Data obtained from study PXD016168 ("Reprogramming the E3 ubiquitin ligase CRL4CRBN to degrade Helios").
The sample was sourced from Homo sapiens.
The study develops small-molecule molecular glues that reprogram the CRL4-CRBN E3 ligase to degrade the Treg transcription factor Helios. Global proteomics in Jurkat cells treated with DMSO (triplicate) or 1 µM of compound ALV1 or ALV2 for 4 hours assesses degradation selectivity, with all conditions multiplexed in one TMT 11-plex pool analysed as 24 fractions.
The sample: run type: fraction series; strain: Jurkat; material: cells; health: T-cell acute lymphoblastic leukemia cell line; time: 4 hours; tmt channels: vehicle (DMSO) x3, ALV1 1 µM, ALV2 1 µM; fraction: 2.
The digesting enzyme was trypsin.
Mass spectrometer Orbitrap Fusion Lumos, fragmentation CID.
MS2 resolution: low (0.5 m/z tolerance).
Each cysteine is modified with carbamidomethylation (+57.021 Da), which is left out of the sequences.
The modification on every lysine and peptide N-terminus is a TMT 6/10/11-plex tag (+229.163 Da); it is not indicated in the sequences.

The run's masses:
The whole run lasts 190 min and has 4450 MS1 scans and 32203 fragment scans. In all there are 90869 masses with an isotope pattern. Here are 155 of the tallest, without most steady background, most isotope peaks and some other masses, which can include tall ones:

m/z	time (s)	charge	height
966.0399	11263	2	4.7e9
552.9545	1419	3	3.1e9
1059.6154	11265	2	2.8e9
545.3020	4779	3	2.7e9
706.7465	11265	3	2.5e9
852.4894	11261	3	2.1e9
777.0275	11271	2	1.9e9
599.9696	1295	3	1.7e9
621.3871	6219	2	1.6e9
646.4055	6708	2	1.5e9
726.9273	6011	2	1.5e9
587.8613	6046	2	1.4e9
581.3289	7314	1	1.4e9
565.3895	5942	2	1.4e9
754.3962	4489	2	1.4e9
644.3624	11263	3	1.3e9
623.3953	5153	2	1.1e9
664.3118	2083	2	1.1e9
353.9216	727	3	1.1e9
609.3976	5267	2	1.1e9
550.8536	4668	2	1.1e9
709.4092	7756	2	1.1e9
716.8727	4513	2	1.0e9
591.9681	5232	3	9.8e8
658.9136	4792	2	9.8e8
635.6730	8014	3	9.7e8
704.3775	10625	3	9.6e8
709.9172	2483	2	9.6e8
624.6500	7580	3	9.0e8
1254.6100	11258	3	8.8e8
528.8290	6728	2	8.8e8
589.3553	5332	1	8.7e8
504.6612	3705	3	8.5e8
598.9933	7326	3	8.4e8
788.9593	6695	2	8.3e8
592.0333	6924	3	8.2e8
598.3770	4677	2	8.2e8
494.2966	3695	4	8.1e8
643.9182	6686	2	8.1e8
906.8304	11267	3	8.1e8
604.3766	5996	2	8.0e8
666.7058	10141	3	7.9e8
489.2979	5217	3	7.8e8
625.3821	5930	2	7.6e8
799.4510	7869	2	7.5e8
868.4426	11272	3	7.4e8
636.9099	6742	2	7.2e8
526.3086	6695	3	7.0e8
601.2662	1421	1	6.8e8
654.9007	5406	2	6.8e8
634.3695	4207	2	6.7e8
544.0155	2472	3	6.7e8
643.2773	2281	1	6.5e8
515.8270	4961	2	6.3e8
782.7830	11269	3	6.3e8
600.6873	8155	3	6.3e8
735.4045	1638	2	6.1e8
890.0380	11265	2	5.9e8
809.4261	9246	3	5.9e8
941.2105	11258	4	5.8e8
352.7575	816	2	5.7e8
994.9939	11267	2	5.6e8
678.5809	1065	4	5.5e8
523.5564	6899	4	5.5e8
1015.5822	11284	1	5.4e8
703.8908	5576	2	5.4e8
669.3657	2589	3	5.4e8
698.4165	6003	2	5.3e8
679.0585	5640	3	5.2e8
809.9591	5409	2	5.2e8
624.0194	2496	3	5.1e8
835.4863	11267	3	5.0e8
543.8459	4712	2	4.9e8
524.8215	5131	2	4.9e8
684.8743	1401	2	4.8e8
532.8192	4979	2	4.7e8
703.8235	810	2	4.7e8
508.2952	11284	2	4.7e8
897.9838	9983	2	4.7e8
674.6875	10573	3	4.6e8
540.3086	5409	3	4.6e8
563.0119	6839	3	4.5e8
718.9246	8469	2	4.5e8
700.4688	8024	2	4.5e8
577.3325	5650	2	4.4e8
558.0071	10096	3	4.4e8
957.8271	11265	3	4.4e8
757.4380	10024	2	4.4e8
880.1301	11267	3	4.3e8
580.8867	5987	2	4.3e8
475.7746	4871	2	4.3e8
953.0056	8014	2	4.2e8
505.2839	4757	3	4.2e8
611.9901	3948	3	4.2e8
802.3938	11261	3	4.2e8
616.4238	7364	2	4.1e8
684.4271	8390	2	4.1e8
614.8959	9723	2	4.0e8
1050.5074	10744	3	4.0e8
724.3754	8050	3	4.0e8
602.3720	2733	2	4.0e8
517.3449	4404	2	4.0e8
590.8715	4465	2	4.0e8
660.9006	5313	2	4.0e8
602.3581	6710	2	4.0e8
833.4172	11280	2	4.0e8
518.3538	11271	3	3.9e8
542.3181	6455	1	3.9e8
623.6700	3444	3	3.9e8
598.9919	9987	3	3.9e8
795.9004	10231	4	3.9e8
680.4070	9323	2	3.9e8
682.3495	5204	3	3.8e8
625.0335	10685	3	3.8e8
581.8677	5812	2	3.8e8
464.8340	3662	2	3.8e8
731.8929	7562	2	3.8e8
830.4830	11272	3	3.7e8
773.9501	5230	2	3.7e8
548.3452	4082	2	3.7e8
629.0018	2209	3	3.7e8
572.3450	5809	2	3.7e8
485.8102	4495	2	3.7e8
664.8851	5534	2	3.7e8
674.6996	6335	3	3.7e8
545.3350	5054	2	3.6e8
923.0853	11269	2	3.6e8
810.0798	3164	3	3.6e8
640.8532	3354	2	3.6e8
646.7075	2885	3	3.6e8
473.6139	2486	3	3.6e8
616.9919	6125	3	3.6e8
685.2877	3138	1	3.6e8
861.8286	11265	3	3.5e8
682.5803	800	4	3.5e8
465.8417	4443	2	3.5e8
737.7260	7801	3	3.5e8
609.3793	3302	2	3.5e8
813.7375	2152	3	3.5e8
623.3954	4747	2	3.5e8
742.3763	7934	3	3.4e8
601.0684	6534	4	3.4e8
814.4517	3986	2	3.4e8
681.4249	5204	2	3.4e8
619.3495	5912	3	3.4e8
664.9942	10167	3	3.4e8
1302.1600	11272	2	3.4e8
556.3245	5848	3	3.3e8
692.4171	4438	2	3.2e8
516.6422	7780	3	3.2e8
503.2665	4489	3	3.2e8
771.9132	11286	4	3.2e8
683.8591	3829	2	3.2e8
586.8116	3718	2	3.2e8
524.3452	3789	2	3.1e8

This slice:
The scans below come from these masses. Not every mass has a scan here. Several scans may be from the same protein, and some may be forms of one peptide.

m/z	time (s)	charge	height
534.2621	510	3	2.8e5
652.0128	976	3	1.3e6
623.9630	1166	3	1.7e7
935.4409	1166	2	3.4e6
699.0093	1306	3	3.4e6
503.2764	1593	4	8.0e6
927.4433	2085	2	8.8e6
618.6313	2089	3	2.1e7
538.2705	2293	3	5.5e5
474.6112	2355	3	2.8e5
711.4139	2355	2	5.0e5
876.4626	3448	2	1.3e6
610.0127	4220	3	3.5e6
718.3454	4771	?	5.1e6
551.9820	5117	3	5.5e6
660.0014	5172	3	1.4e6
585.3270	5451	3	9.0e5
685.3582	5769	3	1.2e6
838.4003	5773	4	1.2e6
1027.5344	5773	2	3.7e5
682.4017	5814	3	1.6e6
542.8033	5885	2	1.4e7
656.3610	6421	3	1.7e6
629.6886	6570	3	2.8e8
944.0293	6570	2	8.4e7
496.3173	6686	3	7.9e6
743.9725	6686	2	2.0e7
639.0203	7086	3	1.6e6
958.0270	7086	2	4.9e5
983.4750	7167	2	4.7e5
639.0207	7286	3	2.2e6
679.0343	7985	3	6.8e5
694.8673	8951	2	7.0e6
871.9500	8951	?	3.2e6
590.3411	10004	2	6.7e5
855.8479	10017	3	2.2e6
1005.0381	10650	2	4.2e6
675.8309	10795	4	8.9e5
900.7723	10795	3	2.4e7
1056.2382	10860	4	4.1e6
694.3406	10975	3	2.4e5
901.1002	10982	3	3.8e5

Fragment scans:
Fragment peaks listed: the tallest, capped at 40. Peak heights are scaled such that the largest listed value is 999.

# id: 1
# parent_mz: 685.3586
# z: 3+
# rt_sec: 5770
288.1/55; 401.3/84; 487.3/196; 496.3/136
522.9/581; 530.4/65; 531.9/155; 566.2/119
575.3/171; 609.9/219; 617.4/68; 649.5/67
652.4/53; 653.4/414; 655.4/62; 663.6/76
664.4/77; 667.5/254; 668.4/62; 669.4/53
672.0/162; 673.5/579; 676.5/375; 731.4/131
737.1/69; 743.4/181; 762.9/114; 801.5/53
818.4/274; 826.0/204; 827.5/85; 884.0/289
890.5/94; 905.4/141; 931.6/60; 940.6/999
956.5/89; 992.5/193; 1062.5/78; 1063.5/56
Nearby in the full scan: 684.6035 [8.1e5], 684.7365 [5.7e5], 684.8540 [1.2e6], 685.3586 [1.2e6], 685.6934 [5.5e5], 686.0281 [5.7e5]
First choice: TEPSVFTASSSNSELIR
Certainty: near certain, 99%
Interpreted peaks:
mz,ion
288.1,y2
401.3,y3
522.9,b8-H2O²⁺
530.4,y4
531.9,b8²⁺
566.2,b9-H2O²⁺
575.3,b9²⁺
609.9,b10-H2O²⁺
617.4,y5
653.4,b11-H2O²⁺
731.4,y6
743.4,b5
762.9,b13²⁺
818.4,y7
827.5,b14²⁺
884.0,b15²⁺
890.5,b6
905.4,y8
931.6,b16-H2O²⁺
940.6,b16²⁺
992.5,y9
1062.5,b8

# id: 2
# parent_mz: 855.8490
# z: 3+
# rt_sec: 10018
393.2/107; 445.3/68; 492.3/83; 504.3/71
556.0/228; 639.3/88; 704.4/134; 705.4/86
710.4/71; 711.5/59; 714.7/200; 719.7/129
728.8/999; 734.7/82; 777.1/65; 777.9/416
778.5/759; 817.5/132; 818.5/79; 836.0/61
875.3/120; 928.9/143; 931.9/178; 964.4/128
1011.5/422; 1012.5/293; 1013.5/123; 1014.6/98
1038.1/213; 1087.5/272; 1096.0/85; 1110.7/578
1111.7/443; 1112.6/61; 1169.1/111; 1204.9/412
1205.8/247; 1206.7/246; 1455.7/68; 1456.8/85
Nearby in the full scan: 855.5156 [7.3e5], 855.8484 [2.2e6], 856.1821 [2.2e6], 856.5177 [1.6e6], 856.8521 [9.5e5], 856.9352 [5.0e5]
First choice: YVFASVDSKPPVISLQK
Certainty: near certain, 99%
Interpreted peaks:
mz,ion
393.2,b1
492.3,b2
504.3,y2
556.0,y8²⁺
639.3,b3
704.4,y4
710.4,b4
728.8,b9²⁺
734.7,y9²⁺
777.1,b10²⁺
777.9,y10²⁺
817.5,y5
818.5,y5 M+1
836.0,y11²⁺
875.3,b12²⁺
928.9,y13²⁺
931.9,b13²⁺
964.4,y14²⁺
1011.5,b7
1012.5,b7 M+1
1038.1,y15²⁺
1096.0,b16²⁺
1110.7,y8
1111.7,y8 M+1
1455.7,b9

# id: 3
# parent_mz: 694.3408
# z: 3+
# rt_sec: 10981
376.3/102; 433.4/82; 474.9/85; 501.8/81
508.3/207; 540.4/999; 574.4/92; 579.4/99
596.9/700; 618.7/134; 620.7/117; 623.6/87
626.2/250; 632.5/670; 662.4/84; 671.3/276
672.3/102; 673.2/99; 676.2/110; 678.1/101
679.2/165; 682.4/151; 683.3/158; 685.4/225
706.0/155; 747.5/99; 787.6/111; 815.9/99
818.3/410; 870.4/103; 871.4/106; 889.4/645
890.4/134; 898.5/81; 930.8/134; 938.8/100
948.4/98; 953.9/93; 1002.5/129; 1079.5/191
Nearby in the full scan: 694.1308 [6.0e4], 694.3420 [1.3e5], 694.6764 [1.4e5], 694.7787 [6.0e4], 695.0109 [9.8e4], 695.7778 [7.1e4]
First choice: TVGM(ox)LSNMIAFYDM(ox)AR
Certainty: very likely, 90%
Interpreted peaks:
mz,ion
501.8,y8²⁺
508.3,y4
540.4,b8²⁺
596.9,b9²⁺
632.5,b10²⁺
671.3,y5
672.3,y5 M+1
706.0,b11²⁺
747.5,b5
787.6,b12²⁺
818.3,y6
871.4,y7-H2O
889.4,y7
890.4,y7 M+1
948.4,b7
953.9,b15²⁺
1002.5,y8
1079.5,b8

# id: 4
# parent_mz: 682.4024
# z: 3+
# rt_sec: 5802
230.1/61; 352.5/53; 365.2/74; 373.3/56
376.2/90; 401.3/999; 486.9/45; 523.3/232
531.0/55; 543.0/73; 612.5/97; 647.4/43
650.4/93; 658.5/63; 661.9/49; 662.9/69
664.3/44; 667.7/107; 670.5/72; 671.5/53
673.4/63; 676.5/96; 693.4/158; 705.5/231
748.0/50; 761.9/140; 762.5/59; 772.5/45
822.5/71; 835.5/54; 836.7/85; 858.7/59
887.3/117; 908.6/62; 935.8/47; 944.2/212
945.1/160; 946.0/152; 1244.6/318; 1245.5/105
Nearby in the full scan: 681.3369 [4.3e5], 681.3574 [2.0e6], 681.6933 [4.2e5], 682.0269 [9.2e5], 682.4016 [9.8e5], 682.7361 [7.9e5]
First choice: VKN(deam)GTTYEGIFK
Certainty: near certain, 98%
Interpreted peaks:
mz,ion
376.2,y1
401.3,b3²⁺
523.3,y2
531.0,b6²⁺
612.5,b7²⁺
658.5,a2
667.7,b8-H2O²⁺
693.4,y4
705.5,b9²⁺
761.9,b10²⁺
822.5,y5
835.5,b11²⁺
1244.6,y9
1245.5,y9 M+1

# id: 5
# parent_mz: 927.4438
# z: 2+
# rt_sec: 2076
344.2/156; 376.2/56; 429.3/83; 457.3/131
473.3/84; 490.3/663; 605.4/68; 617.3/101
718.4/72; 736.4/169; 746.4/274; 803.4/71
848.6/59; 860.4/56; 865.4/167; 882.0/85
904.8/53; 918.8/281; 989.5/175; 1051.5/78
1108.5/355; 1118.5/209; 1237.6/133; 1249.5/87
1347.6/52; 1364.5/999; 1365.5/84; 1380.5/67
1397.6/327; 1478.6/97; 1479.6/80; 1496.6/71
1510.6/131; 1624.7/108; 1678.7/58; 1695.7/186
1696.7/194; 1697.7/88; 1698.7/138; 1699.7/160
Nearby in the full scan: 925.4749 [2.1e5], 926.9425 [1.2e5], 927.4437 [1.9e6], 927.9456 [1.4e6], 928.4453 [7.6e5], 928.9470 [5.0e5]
First choice: NICEGGEEMDNK
Certainty: near certain, 99%
Interpreted peaks:
mz,ion
344.2,b1
376.2,y1
429.3,a2
457.3,b2
473.3,y2-NH3
490.3,y2
605.4,y3
617.3,b3
736.4,y4
746.4,b4
803.4,b5
860.4,b6
865.4,y5
989.5,b7
1051.5,y7
1108.5,y8
1118.5,b8
1237.6,y9
1249.5,b9
1347.6,b10-NH3
1364.5,b10
1365.5,b10 M+1
1380.5,y10-NH3
1397.6,y10
1478.6,b11
1479.6,b11 M+1
1510.6,y11

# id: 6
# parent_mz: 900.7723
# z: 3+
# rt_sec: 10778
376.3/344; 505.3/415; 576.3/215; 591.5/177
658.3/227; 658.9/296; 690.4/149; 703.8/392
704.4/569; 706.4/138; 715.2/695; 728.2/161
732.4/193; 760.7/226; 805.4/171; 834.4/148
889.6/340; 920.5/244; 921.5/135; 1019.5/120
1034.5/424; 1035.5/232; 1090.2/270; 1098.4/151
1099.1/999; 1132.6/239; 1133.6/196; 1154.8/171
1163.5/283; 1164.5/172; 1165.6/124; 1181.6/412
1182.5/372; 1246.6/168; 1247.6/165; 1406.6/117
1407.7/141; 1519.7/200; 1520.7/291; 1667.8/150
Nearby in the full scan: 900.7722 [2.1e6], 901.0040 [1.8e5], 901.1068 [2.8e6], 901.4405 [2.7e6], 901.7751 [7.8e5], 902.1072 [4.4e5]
First choice: INAGFGDDLNCIFNDDNAEK
Certainty: near certain, 99%
Interpreted peaks:
mz,ion
376.3,y1
505.3,y2
576.3,y3
591.5,y8²⁺
690.4,y4
703.8,b11²⁺
728.2,y10²⁺
732.4,b5
760.7,b12²⁺
805.4,y5
834.4,b13²⁺
920.5,y6
921.5,y6 M+1
1019.5,b8
1034.5,y7
1035.5,y7 M+1
1098.4,b18²⁺
1132.6,b9
1133.6,b9 M+1
1181.6,y8
1182.5,y8 M+1
1246.6,b10
1247.6,b10 M+1
1406.6,b11
1519.7,b12

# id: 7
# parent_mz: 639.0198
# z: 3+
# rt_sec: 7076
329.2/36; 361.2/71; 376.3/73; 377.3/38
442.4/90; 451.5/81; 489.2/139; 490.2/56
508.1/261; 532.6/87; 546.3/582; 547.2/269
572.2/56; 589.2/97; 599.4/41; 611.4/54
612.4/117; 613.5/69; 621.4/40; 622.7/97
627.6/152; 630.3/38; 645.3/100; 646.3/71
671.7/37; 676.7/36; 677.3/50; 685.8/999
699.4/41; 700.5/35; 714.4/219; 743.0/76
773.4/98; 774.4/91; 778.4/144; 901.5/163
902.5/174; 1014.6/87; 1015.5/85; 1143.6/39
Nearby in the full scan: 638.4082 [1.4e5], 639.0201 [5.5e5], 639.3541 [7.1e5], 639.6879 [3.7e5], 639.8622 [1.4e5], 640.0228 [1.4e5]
First choice: VIGLSSDLQQVGGAS(fo)AR
Certainty: very likely, 85%
Not ruled out: something else - long shot, 15%
Interpreted peaks:
mz,ion
329.2,b1
361.2,y3
442.4,b2 or y9-H2O²⁺
451.5,y9²⁺ or b7²⁺
489.2,y5
490.2,y5 M+1
508.1,b8²⁺ or y10²⁺
546.3,y6
547.2,y6 M+1
612.4,b4
645.3,y7
685.8,b11²⁺
699.4,b5
773.4,y8
778.4,b14²⁺
901.5,b7 or y9
1014.6,y10

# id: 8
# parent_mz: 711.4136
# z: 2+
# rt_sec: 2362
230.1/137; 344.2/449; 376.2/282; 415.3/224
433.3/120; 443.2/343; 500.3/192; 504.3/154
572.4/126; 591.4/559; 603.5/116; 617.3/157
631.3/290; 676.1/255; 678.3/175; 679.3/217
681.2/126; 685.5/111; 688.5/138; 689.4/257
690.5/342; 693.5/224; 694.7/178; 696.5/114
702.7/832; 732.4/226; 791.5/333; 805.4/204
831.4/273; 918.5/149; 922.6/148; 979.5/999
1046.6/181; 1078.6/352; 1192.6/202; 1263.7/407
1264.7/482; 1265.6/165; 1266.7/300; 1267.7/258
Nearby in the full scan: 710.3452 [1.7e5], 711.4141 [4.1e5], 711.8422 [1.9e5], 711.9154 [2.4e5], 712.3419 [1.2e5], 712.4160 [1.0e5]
First choice: NVGMTVSQK
Certainty: near certain, 99%
Interpreted peaks:
mz,ion
344.2,b1
376.2,y1
415.3,a2
443.2,b2
500.3,b3
504.3,y2
591.4,y3
631.3,b4
690.5,y4
702.7,precursor-H2O²⁺
732.4,b5
791.5,y5
831.4,b6
918.5,b7
922.6,y6
979.5,y7
1046.6,b8
1078.6,y8

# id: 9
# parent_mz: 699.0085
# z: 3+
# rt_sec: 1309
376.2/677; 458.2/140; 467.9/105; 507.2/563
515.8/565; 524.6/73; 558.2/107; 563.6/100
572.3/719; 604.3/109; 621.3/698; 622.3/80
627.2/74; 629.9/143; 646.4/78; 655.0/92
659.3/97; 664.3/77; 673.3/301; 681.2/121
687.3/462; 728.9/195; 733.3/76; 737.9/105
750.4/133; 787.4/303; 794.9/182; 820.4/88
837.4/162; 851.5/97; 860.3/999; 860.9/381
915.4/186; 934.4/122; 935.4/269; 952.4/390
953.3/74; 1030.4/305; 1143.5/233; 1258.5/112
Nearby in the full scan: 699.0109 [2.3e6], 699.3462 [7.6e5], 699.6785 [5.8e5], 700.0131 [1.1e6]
First choice: NNNSQQDIDSENMK
Certainty: near certain, 99%
Interpreted peaks:
mz,ion
376.2,y1
458.2,b2
507.2,y2
515.8,b7²⁺
572.3,b8²⁺ or b3
604.3,y3-NH3
621.3,y3
622.3,y3 M+1
629.9,b9²⁺
655.0,y9²⁺
659.3,b4
664.3,b10-H2O²⁺
673.3,b10²⁺
728.9,b11-H2O²⁺
733.3,y4-NH3
737.9,b11²⁺
750.4,y4
787.4,b5
794.9,b12²⁺
820.4,y5-NH3
837.4,y5
851.5,b13-H2O²⁺
860.3,b13²⁺
915.4,b6
934.4,y6-H2O
935.4,y6-NH3
952.4,y6
953.3,y6 M+1
1030.4,b7
1143.5,b8
1258.5,b9

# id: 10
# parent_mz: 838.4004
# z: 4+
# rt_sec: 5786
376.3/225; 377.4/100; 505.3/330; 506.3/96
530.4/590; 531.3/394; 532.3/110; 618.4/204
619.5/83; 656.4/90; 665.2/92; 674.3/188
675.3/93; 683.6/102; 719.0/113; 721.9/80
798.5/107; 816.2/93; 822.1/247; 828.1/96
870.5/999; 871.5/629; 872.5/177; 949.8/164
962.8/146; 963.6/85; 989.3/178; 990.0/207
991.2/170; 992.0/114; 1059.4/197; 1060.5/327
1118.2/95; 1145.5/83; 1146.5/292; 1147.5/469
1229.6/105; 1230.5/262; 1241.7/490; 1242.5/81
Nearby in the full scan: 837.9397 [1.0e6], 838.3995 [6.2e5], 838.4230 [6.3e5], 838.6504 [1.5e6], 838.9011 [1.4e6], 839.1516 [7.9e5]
First choice: DEVTPVPGGCEGPMTSAASDQSDSQLEK
Certainty: very likely, 90%
Interpreted peaks:
mz,ion
376.3,y1
505.3,y2
506.3,y2 M+1
618.4,y3
619.5,y3 M+1
656.4,b4-H2O
674.3,b4
675.3,b4 M+1
683.6,y10²⁺
719.0,y11²⁺
870.5,b6
871.5,b6 M+1
962.8,y16²⁺
1145.5,y8-H2O
1146.5,y8-NH3

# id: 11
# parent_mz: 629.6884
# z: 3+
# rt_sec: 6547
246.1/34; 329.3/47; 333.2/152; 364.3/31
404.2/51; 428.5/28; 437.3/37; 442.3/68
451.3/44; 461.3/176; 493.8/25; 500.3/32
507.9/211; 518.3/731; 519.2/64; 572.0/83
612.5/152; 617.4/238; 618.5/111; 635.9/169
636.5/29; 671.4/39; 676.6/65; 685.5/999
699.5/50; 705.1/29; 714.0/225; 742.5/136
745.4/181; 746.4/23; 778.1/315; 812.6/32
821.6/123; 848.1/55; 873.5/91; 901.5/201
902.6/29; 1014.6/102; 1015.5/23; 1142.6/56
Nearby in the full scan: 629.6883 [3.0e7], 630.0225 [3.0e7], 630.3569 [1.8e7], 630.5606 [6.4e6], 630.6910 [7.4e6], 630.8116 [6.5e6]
Relative to scan 7, this peptide measures about 27.99 Da lighter. The peaks in common include that scan's b1, b4, b5, b11²⁺ and b14²⁺. Moved by the same mass: scan 7's y3 to 333.2, y5 to 461.3, y6 to 518.3, y7 to 617.4, y8 to 745.4.
First choice: VIGLSSDLQQVGGASAR
Certainty: near certain, 99%
Interpreted peaks:
mz,ion
246.1,y2
329.3,b1
333.2,y3
364.3,y8-H2O²⁺
404.2,y4
437.3,y9²⁺
442.3,b2
461.3,y5
493.8,y10²⁺
500.3,y6-H2O
507.9,b8²⁺
518.3,y6
519.2,y6 M+1
572.0,b9²⁺
612.5,b4
617.4,y7
618.5,y7 M+1
635.9,b10²⁺
676.6,b11-H2O²⁺
685.5,b11²⁺
699.5,b5
705.1,b12-H2O²⁺
714.0,b12²⁺
742.5,b13²⁺
745.4,y8
746.4,y8 M+1
778.1,b14²⁺
812.6,b15-H2O²⁺
821.6,b15²⁺
848.1,b16-H2O²⁺
873.5,y9
901.5,b7
902.6,b7 M+1
1014.6,b8
1015.5,b8 M+1
1142.6,b9

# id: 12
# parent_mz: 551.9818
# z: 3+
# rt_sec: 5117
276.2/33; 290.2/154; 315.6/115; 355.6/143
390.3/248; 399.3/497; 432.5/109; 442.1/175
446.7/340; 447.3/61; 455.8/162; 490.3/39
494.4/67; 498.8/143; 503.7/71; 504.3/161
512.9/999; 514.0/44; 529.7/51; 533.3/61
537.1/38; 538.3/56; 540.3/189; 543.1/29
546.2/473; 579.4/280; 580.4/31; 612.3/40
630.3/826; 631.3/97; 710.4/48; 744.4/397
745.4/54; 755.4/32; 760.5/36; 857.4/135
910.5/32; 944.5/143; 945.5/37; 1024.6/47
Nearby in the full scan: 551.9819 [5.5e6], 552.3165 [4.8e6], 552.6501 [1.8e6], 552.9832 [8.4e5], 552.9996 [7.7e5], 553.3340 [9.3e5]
First choice: VLHMSLNPTSVAR
Certainty: near certain, 99%
Interpreted peaks:
mz,ion
290.2,b3²⁺
315.6,y6²⁺
355.6,b4²⁺
390.3,b5-H2O²⁺
399.3,b5²⁺
446.7,b6-H2O²⁺
455.8,b6²⁺
512.9,b7²⁺
533.3,y5
538.3,y10²⁺
546.2,precursor-H2O³⁺
579.4,b3
580.4,b3 M+1
630.3,y6
631.3,y6 M+1
710.4,b4
744.4,y7
745.4,y7 M+1
857.4,y8
910.5,b6
944.5,y9
945.5,y9 M+1
1024.6,b7

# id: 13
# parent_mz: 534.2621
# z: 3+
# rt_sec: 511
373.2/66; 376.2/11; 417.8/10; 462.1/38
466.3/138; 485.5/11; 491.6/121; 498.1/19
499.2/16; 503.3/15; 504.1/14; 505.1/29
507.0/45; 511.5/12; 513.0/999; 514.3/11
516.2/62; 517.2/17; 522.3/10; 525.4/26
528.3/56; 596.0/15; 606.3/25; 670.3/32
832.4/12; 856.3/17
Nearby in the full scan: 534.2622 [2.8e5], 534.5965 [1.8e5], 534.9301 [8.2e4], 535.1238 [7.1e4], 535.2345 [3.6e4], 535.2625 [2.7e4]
First choice: RDEDADM(ox)M(ox)K
Certainty: very likely, 90%
Interpreted peaks:
mz,ion
373.2,b4²⁺
466.3,b6²⁺
528.3,precursor-H2O³⁺
670.3,y3

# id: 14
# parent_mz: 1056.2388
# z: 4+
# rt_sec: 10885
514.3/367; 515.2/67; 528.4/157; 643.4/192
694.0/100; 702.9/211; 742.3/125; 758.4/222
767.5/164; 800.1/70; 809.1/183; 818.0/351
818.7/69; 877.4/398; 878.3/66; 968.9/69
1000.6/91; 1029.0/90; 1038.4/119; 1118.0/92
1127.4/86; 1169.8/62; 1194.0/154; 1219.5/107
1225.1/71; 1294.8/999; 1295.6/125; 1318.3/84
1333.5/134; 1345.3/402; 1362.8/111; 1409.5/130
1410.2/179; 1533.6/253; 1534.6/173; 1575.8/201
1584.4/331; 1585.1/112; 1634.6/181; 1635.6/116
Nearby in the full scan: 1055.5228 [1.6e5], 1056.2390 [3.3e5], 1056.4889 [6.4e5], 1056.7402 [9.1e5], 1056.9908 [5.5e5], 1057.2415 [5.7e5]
First choice: GDSEDGSPSGTNAETPSGDDFSLSLADTNLPSEVEPELR
Certainty: very likely, 90%
Interpreted peaks:
mz,ion
514.3,y4
515.2,y4 M+1
528.4,y9²⁺
643.4,y5
702.9,b13²⁺
742.3,y6
767.5,b14²⁺
818.0,b15²⁺
877.4,b7
878.3,b7 M+1
1118.0,b21-H2O²⁺
1127.4,b21²⁺
1219.5,b11
1294.8,y24²⁺
1318.3,b25-H2O²⁺
1333.5,b12
1345.3,y25²⁺
1362.8,b26²⁺
1409.5,y26²⁺
1533.6,b14
1534.6,b14 M+1
1584.4,b30²⁺
1634.6,b15
1635.6,b15 M+1

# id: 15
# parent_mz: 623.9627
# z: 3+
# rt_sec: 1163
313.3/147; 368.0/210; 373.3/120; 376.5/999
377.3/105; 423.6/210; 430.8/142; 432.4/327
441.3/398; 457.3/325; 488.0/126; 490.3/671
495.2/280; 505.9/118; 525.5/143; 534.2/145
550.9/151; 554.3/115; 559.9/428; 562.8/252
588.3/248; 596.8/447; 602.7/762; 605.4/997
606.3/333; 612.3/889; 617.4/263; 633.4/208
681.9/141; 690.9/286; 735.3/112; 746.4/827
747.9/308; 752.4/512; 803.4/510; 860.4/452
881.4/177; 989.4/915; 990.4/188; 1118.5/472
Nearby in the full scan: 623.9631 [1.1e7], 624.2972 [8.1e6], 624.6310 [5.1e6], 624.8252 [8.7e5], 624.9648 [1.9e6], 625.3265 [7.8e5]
Compared with scan 5, the neutral mass is about 15.99 Da heavier. Shared peaks include scan 5's b3, b4, b5, b6, b7, b8, y2 and y3. Shifted by that mass: scan 5's y4 to 752.4, y5 to 881.4.
First choice: NICEGGEEM(ox)DNK
Certainty: near certain, 99%
Interpreted peaks:
mz,ion
430.8,b6²⁺
441.3,y5²⁺
457.3,b2
490.3,y2
495.2,b7²⁺
505.9,y6²⁺
534.2,y7²⁺
550.9,b8-H2O²⁺
559.9,b8²⁺
562.8,y8²⁺
588.3,y3-NH3
605.4,y3
606.3,y3 M+1
617.4,b3
633.4,b9²⁺
681.9,b10-H2O²⁺
690.9,b10²⁺
735.3,y4-NH3
746.4,b4
747.9,b11²⁺
752.4,y4
803.4,b5
860.4,b6
881.4,y5
989.4,b7
990.4,b7 M+1
1118.5,b8

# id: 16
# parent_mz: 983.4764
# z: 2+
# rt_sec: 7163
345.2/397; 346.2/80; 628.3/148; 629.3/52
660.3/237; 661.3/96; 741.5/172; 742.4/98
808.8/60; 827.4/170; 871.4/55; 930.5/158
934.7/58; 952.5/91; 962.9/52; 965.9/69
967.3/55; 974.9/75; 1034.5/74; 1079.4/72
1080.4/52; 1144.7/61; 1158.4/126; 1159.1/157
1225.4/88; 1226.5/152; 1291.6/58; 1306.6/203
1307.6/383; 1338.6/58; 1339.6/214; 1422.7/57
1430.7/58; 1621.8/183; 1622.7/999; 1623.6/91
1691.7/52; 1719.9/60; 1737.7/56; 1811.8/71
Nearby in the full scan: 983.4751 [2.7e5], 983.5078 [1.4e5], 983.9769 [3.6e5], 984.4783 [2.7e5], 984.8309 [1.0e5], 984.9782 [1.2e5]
First choice: N(deam)AEDCLYELPENIR
Certainty: likely, 70%
Not ruled out: something else - long shot, 30%
Interpreted peaks:
mz,ion
345.2,b1
628.3,y5
629.3,y5 M+1
660.3,b4
661.3,b4 M+1
741.5,y6
742.4,y6 M+1
1079.4,b7-NH3
1080.4,b7-NH3 M+1
1225.4,b8
1306.6,y10
1338.6,b9
1621.8,y13

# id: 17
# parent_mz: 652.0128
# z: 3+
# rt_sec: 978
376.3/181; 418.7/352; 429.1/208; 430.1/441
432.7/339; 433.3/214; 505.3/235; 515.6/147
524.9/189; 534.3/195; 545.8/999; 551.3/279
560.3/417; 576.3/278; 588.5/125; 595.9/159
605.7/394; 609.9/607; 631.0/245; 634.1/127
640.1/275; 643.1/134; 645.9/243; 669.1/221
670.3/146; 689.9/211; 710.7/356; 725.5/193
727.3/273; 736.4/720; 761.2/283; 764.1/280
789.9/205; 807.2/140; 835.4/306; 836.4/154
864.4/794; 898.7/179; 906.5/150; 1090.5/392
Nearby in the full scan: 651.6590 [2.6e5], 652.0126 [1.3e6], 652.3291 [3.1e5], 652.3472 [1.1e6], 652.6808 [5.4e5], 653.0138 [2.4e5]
First choice: PSAGQGHPSAVCAEK
Certainty: near certain, 99%
Interpreted peaks:
mz,ion
376.3,y1
429.1,y10³⁺
432.7,b7²⁺
505.3,y2
524.9,b9²⁺
545.8,y8²⁺
551.3,b10-H2O²⁺
560.3,b10²⁺
576.3,y3
609.9,b11²⁺
643.1,y10²⁺
689.9,b12²⁺
725.5,b13²⁺
727.3,b6
736.4,y4
789.9,b14²⁺
835.4,y5
836.4,y5 M+1
864.4,b7
906.5,y6
1090.5,y8

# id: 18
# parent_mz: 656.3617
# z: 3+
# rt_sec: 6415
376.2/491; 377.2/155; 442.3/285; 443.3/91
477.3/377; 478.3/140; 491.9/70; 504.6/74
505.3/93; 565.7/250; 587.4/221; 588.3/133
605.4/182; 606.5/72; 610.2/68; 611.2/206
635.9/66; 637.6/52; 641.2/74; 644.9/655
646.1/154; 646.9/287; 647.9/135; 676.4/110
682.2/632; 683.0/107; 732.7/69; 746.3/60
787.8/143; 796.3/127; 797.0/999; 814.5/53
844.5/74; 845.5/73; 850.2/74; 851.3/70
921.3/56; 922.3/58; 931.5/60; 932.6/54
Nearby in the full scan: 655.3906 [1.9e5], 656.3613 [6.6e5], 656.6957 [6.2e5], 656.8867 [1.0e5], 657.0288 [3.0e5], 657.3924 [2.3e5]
First choice: IVPASFSCEAAQTK
Certainty: near certain, 99%
Interpreted peaks:
mz,ion
376.2,y1
377.2,y1 M+1
442.3,b2
443.3,b2 M+1
477.3,y2
478.3,y2 M+1
587.4,y3-H2O
605.4,y3
606.5,y3 M+1
611.2,b9²⁺
635.9,y9²⁺
676.4,y4
682.2,b11²⁺
796.3,b13²⁺
844.5,b6
931.5,b7

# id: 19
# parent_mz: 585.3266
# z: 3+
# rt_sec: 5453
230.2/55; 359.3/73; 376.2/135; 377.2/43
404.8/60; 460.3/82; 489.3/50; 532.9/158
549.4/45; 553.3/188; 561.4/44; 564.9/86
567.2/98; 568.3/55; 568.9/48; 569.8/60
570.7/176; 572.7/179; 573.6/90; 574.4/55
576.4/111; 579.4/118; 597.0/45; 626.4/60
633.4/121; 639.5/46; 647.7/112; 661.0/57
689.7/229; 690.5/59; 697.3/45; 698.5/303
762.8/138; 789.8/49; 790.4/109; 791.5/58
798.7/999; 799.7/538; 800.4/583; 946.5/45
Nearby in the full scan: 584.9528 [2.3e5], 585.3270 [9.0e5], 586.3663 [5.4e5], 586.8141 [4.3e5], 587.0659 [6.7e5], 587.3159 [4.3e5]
First choice: no confident match

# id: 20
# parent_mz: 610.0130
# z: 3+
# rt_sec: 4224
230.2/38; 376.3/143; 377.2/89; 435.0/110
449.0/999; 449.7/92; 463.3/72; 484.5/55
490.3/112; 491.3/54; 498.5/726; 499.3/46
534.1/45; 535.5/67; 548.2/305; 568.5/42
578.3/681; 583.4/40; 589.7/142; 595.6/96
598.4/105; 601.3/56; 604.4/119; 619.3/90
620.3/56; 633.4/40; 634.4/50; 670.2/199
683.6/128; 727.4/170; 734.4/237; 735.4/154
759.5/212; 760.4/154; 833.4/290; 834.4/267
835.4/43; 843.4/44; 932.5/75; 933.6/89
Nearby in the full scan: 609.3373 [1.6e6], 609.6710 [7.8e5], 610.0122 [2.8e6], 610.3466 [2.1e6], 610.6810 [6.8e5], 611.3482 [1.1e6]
First choice: LSESLHVVDENK
Certainty: near certain, 99%
Interpreted peaks:
mz,ion
376.3,y1
449.0,b6²⁺
490.3,y2
498.5,b7²⁺
535.5,y7²⁺
548.2,b8²⁺
601.3,y3-H2O
619.3,y3
670.2,b10²⁺
734.4,y4
759.5,b5
833.4,y5
932.5,y6

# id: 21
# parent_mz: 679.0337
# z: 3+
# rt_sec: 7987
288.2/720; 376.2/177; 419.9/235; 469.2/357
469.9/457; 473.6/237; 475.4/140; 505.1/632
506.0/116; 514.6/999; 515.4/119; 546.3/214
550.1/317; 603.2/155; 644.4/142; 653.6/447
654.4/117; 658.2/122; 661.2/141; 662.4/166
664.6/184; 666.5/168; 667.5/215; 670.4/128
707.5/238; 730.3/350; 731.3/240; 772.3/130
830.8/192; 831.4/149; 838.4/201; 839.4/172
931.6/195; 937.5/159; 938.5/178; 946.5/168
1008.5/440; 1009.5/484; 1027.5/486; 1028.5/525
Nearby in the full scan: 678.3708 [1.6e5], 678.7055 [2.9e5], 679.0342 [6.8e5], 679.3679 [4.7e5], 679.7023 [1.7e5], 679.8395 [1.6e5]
First choice: SINYMVAPVTGNDVGIR
Certainty: very likely, 90%
Interpreted peaks:
mz,ion
288.2,y2
419.9,b5²⁺
469.2,b6²⁺
514.6,y10²⁺
550.1,y11²⁺
644.4,b10-H2O²⁺
653.6,b10²⁺
707.5,b4
730.3,y7
831.4,y8
838.4,b5
937.5,b6
1008.5,b7
1027.5,y10

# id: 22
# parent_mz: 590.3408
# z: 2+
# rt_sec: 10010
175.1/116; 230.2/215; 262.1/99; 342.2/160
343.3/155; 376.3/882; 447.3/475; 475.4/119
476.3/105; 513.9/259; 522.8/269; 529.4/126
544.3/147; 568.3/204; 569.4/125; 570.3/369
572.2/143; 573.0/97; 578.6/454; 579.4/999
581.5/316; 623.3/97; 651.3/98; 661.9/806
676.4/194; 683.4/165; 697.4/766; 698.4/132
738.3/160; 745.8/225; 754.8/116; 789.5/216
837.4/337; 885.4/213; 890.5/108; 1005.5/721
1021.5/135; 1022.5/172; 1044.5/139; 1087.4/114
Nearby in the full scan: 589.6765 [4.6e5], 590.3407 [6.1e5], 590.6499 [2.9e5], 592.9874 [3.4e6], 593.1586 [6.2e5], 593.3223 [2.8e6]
First choice: LWFLTDR
Certainty: near certain, 99%
Interpreted peaks:
mz,ion
175.1,y1
343.3,b1
529.4,b2
581.5,precursor-H2O²⁺
651.3,y5
676.4,b3
789.5,b4
837.4,y6
890.5,b5
1005.5,b6

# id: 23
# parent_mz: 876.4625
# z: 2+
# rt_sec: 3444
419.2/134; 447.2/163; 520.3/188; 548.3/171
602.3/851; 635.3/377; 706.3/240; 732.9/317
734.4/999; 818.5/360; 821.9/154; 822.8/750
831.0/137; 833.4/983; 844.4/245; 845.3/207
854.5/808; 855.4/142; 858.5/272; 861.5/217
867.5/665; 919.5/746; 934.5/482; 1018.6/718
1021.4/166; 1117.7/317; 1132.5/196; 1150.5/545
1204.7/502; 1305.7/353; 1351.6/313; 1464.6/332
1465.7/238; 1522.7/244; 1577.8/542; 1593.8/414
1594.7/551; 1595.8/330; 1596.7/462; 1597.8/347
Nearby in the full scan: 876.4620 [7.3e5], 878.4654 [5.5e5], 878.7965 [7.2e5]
First choice: GCTSVVTSESNIIR
Certainty: near certain, 99%
Interpreted peaks:
mz,ion
419.2,a2
447.2,b2
520.3,a3
548.3,b3
602.3,y5
635.3,b4
706.3,a5
734.4,b5
818.5,y7
833.4,b6
867.5,precursor-H2O²⁺
919.5,y8
934.5,b7
1018.6,y9
1021.4,b8
1117.7,y10
1132.5,b9-H2O
1150.5,b9
1204.7,y11
1305.7,y12
1351.6,b11
1464.6,b12
1465.7,y13
1577.8,b13

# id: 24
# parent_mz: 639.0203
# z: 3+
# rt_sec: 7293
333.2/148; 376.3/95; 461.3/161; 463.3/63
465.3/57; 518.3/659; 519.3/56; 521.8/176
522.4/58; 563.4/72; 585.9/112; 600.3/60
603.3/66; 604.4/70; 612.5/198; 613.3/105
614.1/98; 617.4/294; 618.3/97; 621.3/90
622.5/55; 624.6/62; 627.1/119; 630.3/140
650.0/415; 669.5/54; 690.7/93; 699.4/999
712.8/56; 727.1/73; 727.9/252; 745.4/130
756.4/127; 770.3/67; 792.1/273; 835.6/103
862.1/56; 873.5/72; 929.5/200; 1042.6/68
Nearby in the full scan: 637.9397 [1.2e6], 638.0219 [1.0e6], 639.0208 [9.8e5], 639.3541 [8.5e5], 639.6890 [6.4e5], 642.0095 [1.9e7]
Compared with scan 11, this peptide measures about 28.00 Da heavier. Recurring here: that scan's b4, y3, y5, y6, y7, y8 and y9. Shifted by that mass, divided by the ion's charge: that scan's b7 to 929.5, b8 to 1042.6, b8²⁺ to 521.8, b10²⁺ to 650.0, b11²⁺ to 699.4.
First choice: VIGLS(fo)SDLQQVGGASAR
Certainty: likely, 70%
Not ruled out: VIGLSS(fo)DLQQVGGASAR - long shot, 20%
Interpreted peaks (top candidate):
mz,ion
333.2,y3
461.3,y5
465.3,b7²⁺
518.3,y6
519.3,y6 M+1
521.8,b8²⁺
585.9,b9²⁺ or y12-H2O²⁺
600.3,y7-NH3
612.5,b4
613.3,b4 M+1
617.4,y7
618.3,y7 M+1
650.0,b10²⁺
690.7,b11-H2O²⁺
699.4,b11²⁺
727.9,b12²⁺
745.4,y8
756.4,b13²⁺
792.1,b14²⁺
835.6,b15²⁺
862.1,b16-H2O²⁺
873.5,y9
929.5,b7
1042.6,b8

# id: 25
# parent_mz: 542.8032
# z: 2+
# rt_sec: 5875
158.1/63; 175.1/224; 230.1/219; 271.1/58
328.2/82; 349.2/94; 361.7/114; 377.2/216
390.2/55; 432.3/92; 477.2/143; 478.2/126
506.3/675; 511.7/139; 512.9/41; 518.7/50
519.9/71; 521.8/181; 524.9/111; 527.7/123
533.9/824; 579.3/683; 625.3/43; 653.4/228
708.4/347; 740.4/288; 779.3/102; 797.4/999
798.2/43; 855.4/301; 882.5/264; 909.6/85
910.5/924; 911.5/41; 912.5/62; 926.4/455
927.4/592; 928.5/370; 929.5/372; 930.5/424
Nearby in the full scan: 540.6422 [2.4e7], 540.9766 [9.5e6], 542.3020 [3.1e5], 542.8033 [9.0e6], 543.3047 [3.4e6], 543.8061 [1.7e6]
First choice: FEFSGLR
Certainty: near certain, 99%
Interpreted peaks:
mz,ion
158.1,y1-NH3
175.1,y1
271.1,y2-NH3
328.2,y3-NH3
349.2,a1
377.2,b1
432.3,y4
506.3,b2
533.9,precursor-H2O²⁺
579.3,y5
625.3,a3
653.4,b3
708.4,y6
740.4,b4
779.3,b5-H2O
797.4,b5
798.2,b5 M+1
882.5,a6
910.5,b6
911.5,b6 M+1

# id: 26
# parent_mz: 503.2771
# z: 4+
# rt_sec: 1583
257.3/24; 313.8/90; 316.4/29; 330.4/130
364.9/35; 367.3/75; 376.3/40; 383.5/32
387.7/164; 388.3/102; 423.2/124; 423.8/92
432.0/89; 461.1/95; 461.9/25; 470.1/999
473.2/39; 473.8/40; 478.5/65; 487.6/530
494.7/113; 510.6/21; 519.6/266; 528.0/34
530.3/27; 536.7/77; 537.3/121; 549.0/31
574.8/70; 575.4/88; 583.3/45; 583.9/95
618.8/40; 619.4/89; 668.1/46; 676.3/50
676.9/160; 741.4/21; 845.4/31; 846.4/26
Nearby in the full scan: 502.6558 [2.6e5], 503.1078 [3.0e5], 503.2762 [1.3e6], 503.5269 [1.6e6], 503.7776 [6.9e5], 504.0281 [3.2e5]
First choice: HYEDAQVPLTNHK
Certainty: near certain, 99%
Interpreted peaks:
mz,ion
313.8,y6³⁺
330.4,b3²⁺
367.3,b1
376.3,y1
387.7,b4²⁺
423.2,b5²⁺
470.1,y6²⁺
487.6,b6²⁺
519.6,y7²⁺
530.3,b2
536.7,b7²⁺
583.3,y8²⁺
618.8,y9²⁺
845.4,b5

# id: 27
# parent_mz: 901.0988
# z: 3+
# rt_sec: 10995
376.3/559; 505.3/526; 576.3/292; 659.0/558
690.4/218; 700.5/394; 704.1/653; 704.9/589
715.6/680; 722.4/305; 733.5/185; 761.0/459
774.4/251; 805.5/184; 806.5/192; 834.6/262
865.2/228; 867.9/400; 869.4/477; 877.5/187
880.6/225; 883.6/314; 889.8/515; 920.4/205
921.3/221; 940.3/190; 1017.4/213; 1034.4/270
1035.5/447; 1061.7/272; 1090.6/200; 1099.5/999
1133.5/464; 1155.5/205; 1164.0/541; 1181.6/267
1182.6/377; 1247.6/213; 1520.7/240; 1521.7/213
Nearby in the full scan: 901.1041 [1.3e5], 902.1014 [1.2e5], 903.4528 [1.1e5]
Against scan 6, this peptide measures about 0.98 Da heavier. Shared peaks include that scan's y1, y2, y3, y4, y5, y6, y7 and y8.
First choice: IN(deam)AGFGDDLNCIFNDDNAEK
Certainty: very likely, 85%
Not ruled out: something else - long shot, 15%
Interpreted peaks:
mz,ion
376.3,y1
505.3,y2
576.3,y3
690.4,y4
704.1,b11²⁺
761.0,b12²⁺
805.5,y5
834.6,b13²⁺
877.5,a7
920.4,y6
1017.4,y7-NH3
1034.4,y7
1133.5,b9
1164.0,b19²⁺
1181.6,y8
1247.6,b10
1520.7,b12
1521.7,b12 M+1

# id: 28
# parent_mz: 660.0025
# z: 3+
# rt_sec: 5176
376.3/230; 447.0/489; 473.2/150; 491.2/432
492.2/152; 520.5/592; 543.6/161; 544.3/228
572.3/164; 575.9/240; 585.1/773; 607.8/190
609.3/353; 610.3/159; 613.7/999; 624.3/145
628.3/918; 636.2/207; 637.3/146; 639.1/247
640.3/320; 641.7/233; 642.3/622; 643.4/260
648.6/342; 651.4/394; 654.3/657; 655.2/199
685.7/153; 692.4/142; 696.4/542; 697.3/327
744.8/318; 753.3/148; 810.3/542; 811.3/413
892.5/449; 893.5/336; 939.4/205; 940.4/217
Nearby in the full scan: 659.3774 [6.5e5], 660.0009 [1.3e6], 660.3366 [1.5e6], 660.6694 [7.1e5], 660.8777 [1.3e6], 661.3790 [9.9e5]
First choice: GPPQSPVFEGVYN(deam)NSR
Certainty: very likely, 95%
Interpreted peaks:
mz,ion
376.3,y3
473.2,y4-H2O
491.2,y4
492.2,y4 M+1
520.5,b8²⁺
543.6,y9²⁺
575.9,b9-H2O²⁺
585.1,b9²⁺
609.3,b4
610.3,b4 M+1
613.7,b10²⁺
636.2,y5-H2O
641.7,y11²⁺
654.3,y5
655.2,y5 M+1
685.7,y12²⁺
696.4,b5
744.8,b12²⁺
753.3,y6
810.3,y7
892.5,b7
939.4,y8

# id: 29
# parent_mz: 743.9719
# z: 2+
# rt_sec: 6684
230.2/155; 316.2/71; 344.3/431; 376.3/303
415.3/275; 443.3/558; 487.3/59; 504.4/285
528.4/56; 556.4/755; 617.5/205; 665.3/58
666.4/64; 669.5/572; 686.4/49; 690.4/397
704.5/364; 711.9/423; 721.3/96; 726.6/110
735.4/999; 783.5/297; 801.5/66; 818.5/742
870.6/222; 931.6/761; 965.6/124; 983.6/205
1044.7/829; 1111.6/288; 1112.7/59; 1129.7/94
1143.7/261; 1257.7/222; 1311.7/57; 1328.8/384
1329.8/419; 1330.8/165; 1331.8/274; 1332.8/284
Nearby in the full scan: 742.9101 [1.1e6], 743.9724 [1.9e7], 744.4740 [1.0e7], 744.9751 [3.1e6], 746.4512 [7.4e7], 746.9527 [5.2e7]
First choice: NVLLNSLQK
Certainty: near certain, 99%
Interpreted peaks:
mz,ion
316.2,a1
344.3,b1
376.3,y1
415.3,a2
443.3,b2
487.3,y2-NH3
504.4,y2
528.4,a3
556.4,b3
617.5,y3
669.5,b4
686.4,y4-H2O
704.5,y4
735.4,precursor-H2O²⁺
783.5,b5
801.5,y5-NH3
818.5,y5
870.6,b6
931.6,y6
965.6,b7-H2O
983.6,b7
1044.7,y7
1111.6,b8
1112.7,b8 M+1
1143.7,y8

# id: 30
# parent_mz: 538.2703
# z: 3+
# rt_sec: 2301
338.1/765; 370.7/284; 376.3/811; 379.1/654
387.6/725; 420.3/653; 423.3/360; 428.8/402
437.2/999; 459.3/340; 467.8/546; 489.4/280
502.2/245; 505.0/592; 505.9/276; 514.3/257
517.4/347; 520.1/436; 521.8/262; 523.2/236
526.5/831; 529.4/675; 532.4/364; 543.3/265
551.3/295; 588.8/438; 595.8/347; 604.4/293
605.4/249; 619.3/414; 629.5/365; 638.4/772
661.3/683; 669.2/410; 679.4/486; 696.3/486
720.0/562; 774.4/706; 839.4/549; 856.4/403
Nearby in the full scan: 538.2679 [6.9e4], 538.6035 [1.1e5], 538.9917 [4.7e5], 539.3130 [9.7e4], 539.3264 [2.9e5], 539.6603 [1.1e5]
First choice: TTGGDICQQFTR
Certainty: near certain, 99%
Interpreted peaks:
mz,ion
387.6,b6²⁺
420.3,y6²⁺
423.3,y3
467.8,b7²⁺
489.4,b3
523.2,b8-H2O²⁺ or b8-NH3²⁺
551.3,y4
595.8,b9²⁺
661.3,b5
669.2,b10²⁺
679.4,y5
720.0,b11²⁺
774.4,b6
839.4,y6

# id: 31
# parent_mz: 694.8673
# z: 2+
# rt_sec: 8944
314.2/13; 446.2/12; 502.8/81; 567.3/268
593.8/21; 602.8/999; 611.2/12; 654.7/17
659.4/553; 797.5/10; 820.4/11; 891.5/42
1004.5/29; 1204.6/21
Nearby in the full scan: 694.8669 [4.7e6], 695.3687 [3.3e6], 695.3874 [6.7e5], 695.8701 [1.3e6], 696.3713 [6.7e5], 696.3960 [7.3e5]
First choice: not identified

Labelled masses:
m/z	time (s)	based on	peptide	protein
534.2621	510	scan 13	RDEDADM(ox)M(ox)K	C9orf78
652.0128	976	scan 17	PSAGQGHPSAVCAEK	BOD1L1
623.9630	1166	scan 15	NICEGGEEM(ox)DNK	POLR2A
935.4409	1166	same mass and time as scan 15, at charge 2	NICEGGEEM(ox)DNK	POLR2A
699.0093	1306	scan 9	NNNSQQDIDSENMK	BOD1L1
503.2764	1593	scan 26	HYEDAQVPLTNHK	USP3
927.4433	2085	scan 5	NICEGGEEMDNK	POLR2A
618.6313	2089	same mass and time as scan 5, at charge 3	NICEGGEEMDNK	POLR2A
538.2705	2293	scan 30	TTGGDICQQFTR	MTRF1
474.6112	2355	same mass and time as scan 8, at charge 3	NVGMTVSQK	ARHGEF18
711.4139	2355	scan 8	NVGMTVSQK	ARHGEF18
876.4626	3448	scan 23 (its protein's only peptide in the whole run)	GCTSVVTSESNIIR	ZNF292 (rests on one peptide)
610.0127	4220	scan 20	LSESLHVVDENK	BOD1L1
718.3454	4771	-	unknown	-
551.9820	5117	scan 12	VLHMSLNPTSVAR	MAD1L1
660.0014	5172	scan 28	GPPQSPVFEGVYN(deam)NSR	ATXN2L
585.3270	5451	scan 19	unknown	-
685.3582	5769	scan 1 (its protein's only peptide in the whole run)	TEPSVFTASSSNSELIR	VCPIP1 (rests on one peptide)
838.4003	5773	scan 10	DEVTPVPGGCEGPMTSAASDQSDSQLEK	BOD1L1
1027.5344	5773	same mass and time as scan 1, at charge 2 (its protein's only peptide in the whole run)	TEPSVFTASSSNSELIR	VCPIP1 (rests on one peptide)
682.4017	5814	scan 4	VKN(deam)GTTYEGIFK	ATXN2L
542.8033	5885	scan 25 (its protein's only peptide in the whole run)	FEFSGLR	NCKAP1L (rests on one peptide)
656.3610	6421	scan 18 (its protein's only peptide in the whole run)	IVPASFSCEAAQTK	FNIP1 (rests on one peptide)
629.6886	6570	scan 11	VIGLSSDLQQVGGASAR	EIF3F
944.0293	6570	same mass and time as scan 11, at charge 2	VIGLSSDLQQVGGASAR	EIF3F
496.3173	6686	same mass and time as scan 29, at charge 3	NVLLNSLQK	BOD1L1
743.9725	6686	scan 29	NVLLNSLQK	BOD1L1
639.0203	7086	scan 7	VIGLSSDLQQVGGAS(fo)AR	EIF3F
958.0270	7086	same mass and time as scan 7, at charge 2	VIGLSSDLQQVGGAS(fo)AR	EIF3F
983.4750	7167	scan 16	N(deam)AEDCLYELPENIR (uncertain)	C9orf78, if the peptide is right
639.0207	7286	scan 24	VIGLS(fo)SDLQQVGGASAR (site uncertain)	EIF3F
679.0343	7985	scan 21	SINYMVAPVTGNDVGIR	SDCBP
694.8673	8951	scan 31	unknown	-
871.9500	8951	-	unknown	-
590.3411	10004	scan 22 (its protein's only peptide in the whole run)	LWFLTDR	RIMKLA (or a close relative) (rests on one peptide)
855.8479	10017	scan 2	YVFASVDSKPPVISLQK	ARHGEF18
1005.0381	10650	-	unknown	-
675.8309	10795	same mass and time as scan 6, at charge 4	INAGFGDDLNCIFNDDNAEK	POLR2A
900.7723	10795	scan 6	INAGFGDDLNCIFNDDNAEK	POLR2A
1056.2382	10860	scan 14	GDSEDGSPSGTNAETPSGDDFSLSLADTNLPSEVEPELR	C17orf75
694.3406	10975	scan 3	TVGM(ox)LSNMIAFYDM(ox)AR	ATP6V1A
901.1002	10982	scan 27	IN(deam)AGFGDDLNCIFNDDNAEK	POLR2A

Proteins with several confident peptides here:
- Scans 2 and 8: 2 peptides of Rho guanine nucleotide exchange factor 18 (ARHGEF18, Q6ZSZ5). These scans cover residues 344-352 and 722-738 of its 1361 residues.
- Scans 4 and 28: 2 peptides of Ataxin-2-like protein (ATXN2L, Q8WWM7). These scans cover residues 107-122 and 139-150 of its 1075 residues.
- Scans 5, 6, 15 and 27: 2 peptides of DNA-directed RNA polymerase II subunit RPB1 (POLR2A, P24928). These scans cover residues 152-163 and 1235-1254 of its 1970 residues.
- Scans 9, 10, 17, 20 and 29: 5 peptides of Biorientation of chromosomes in cell division protein 1-like 1 (BOD1L1, Q8NFC6). These scans cover residues 634-645, 1142-1155, 1966-1993, 2416-2430 and 2463-2471 of its 3051 residues.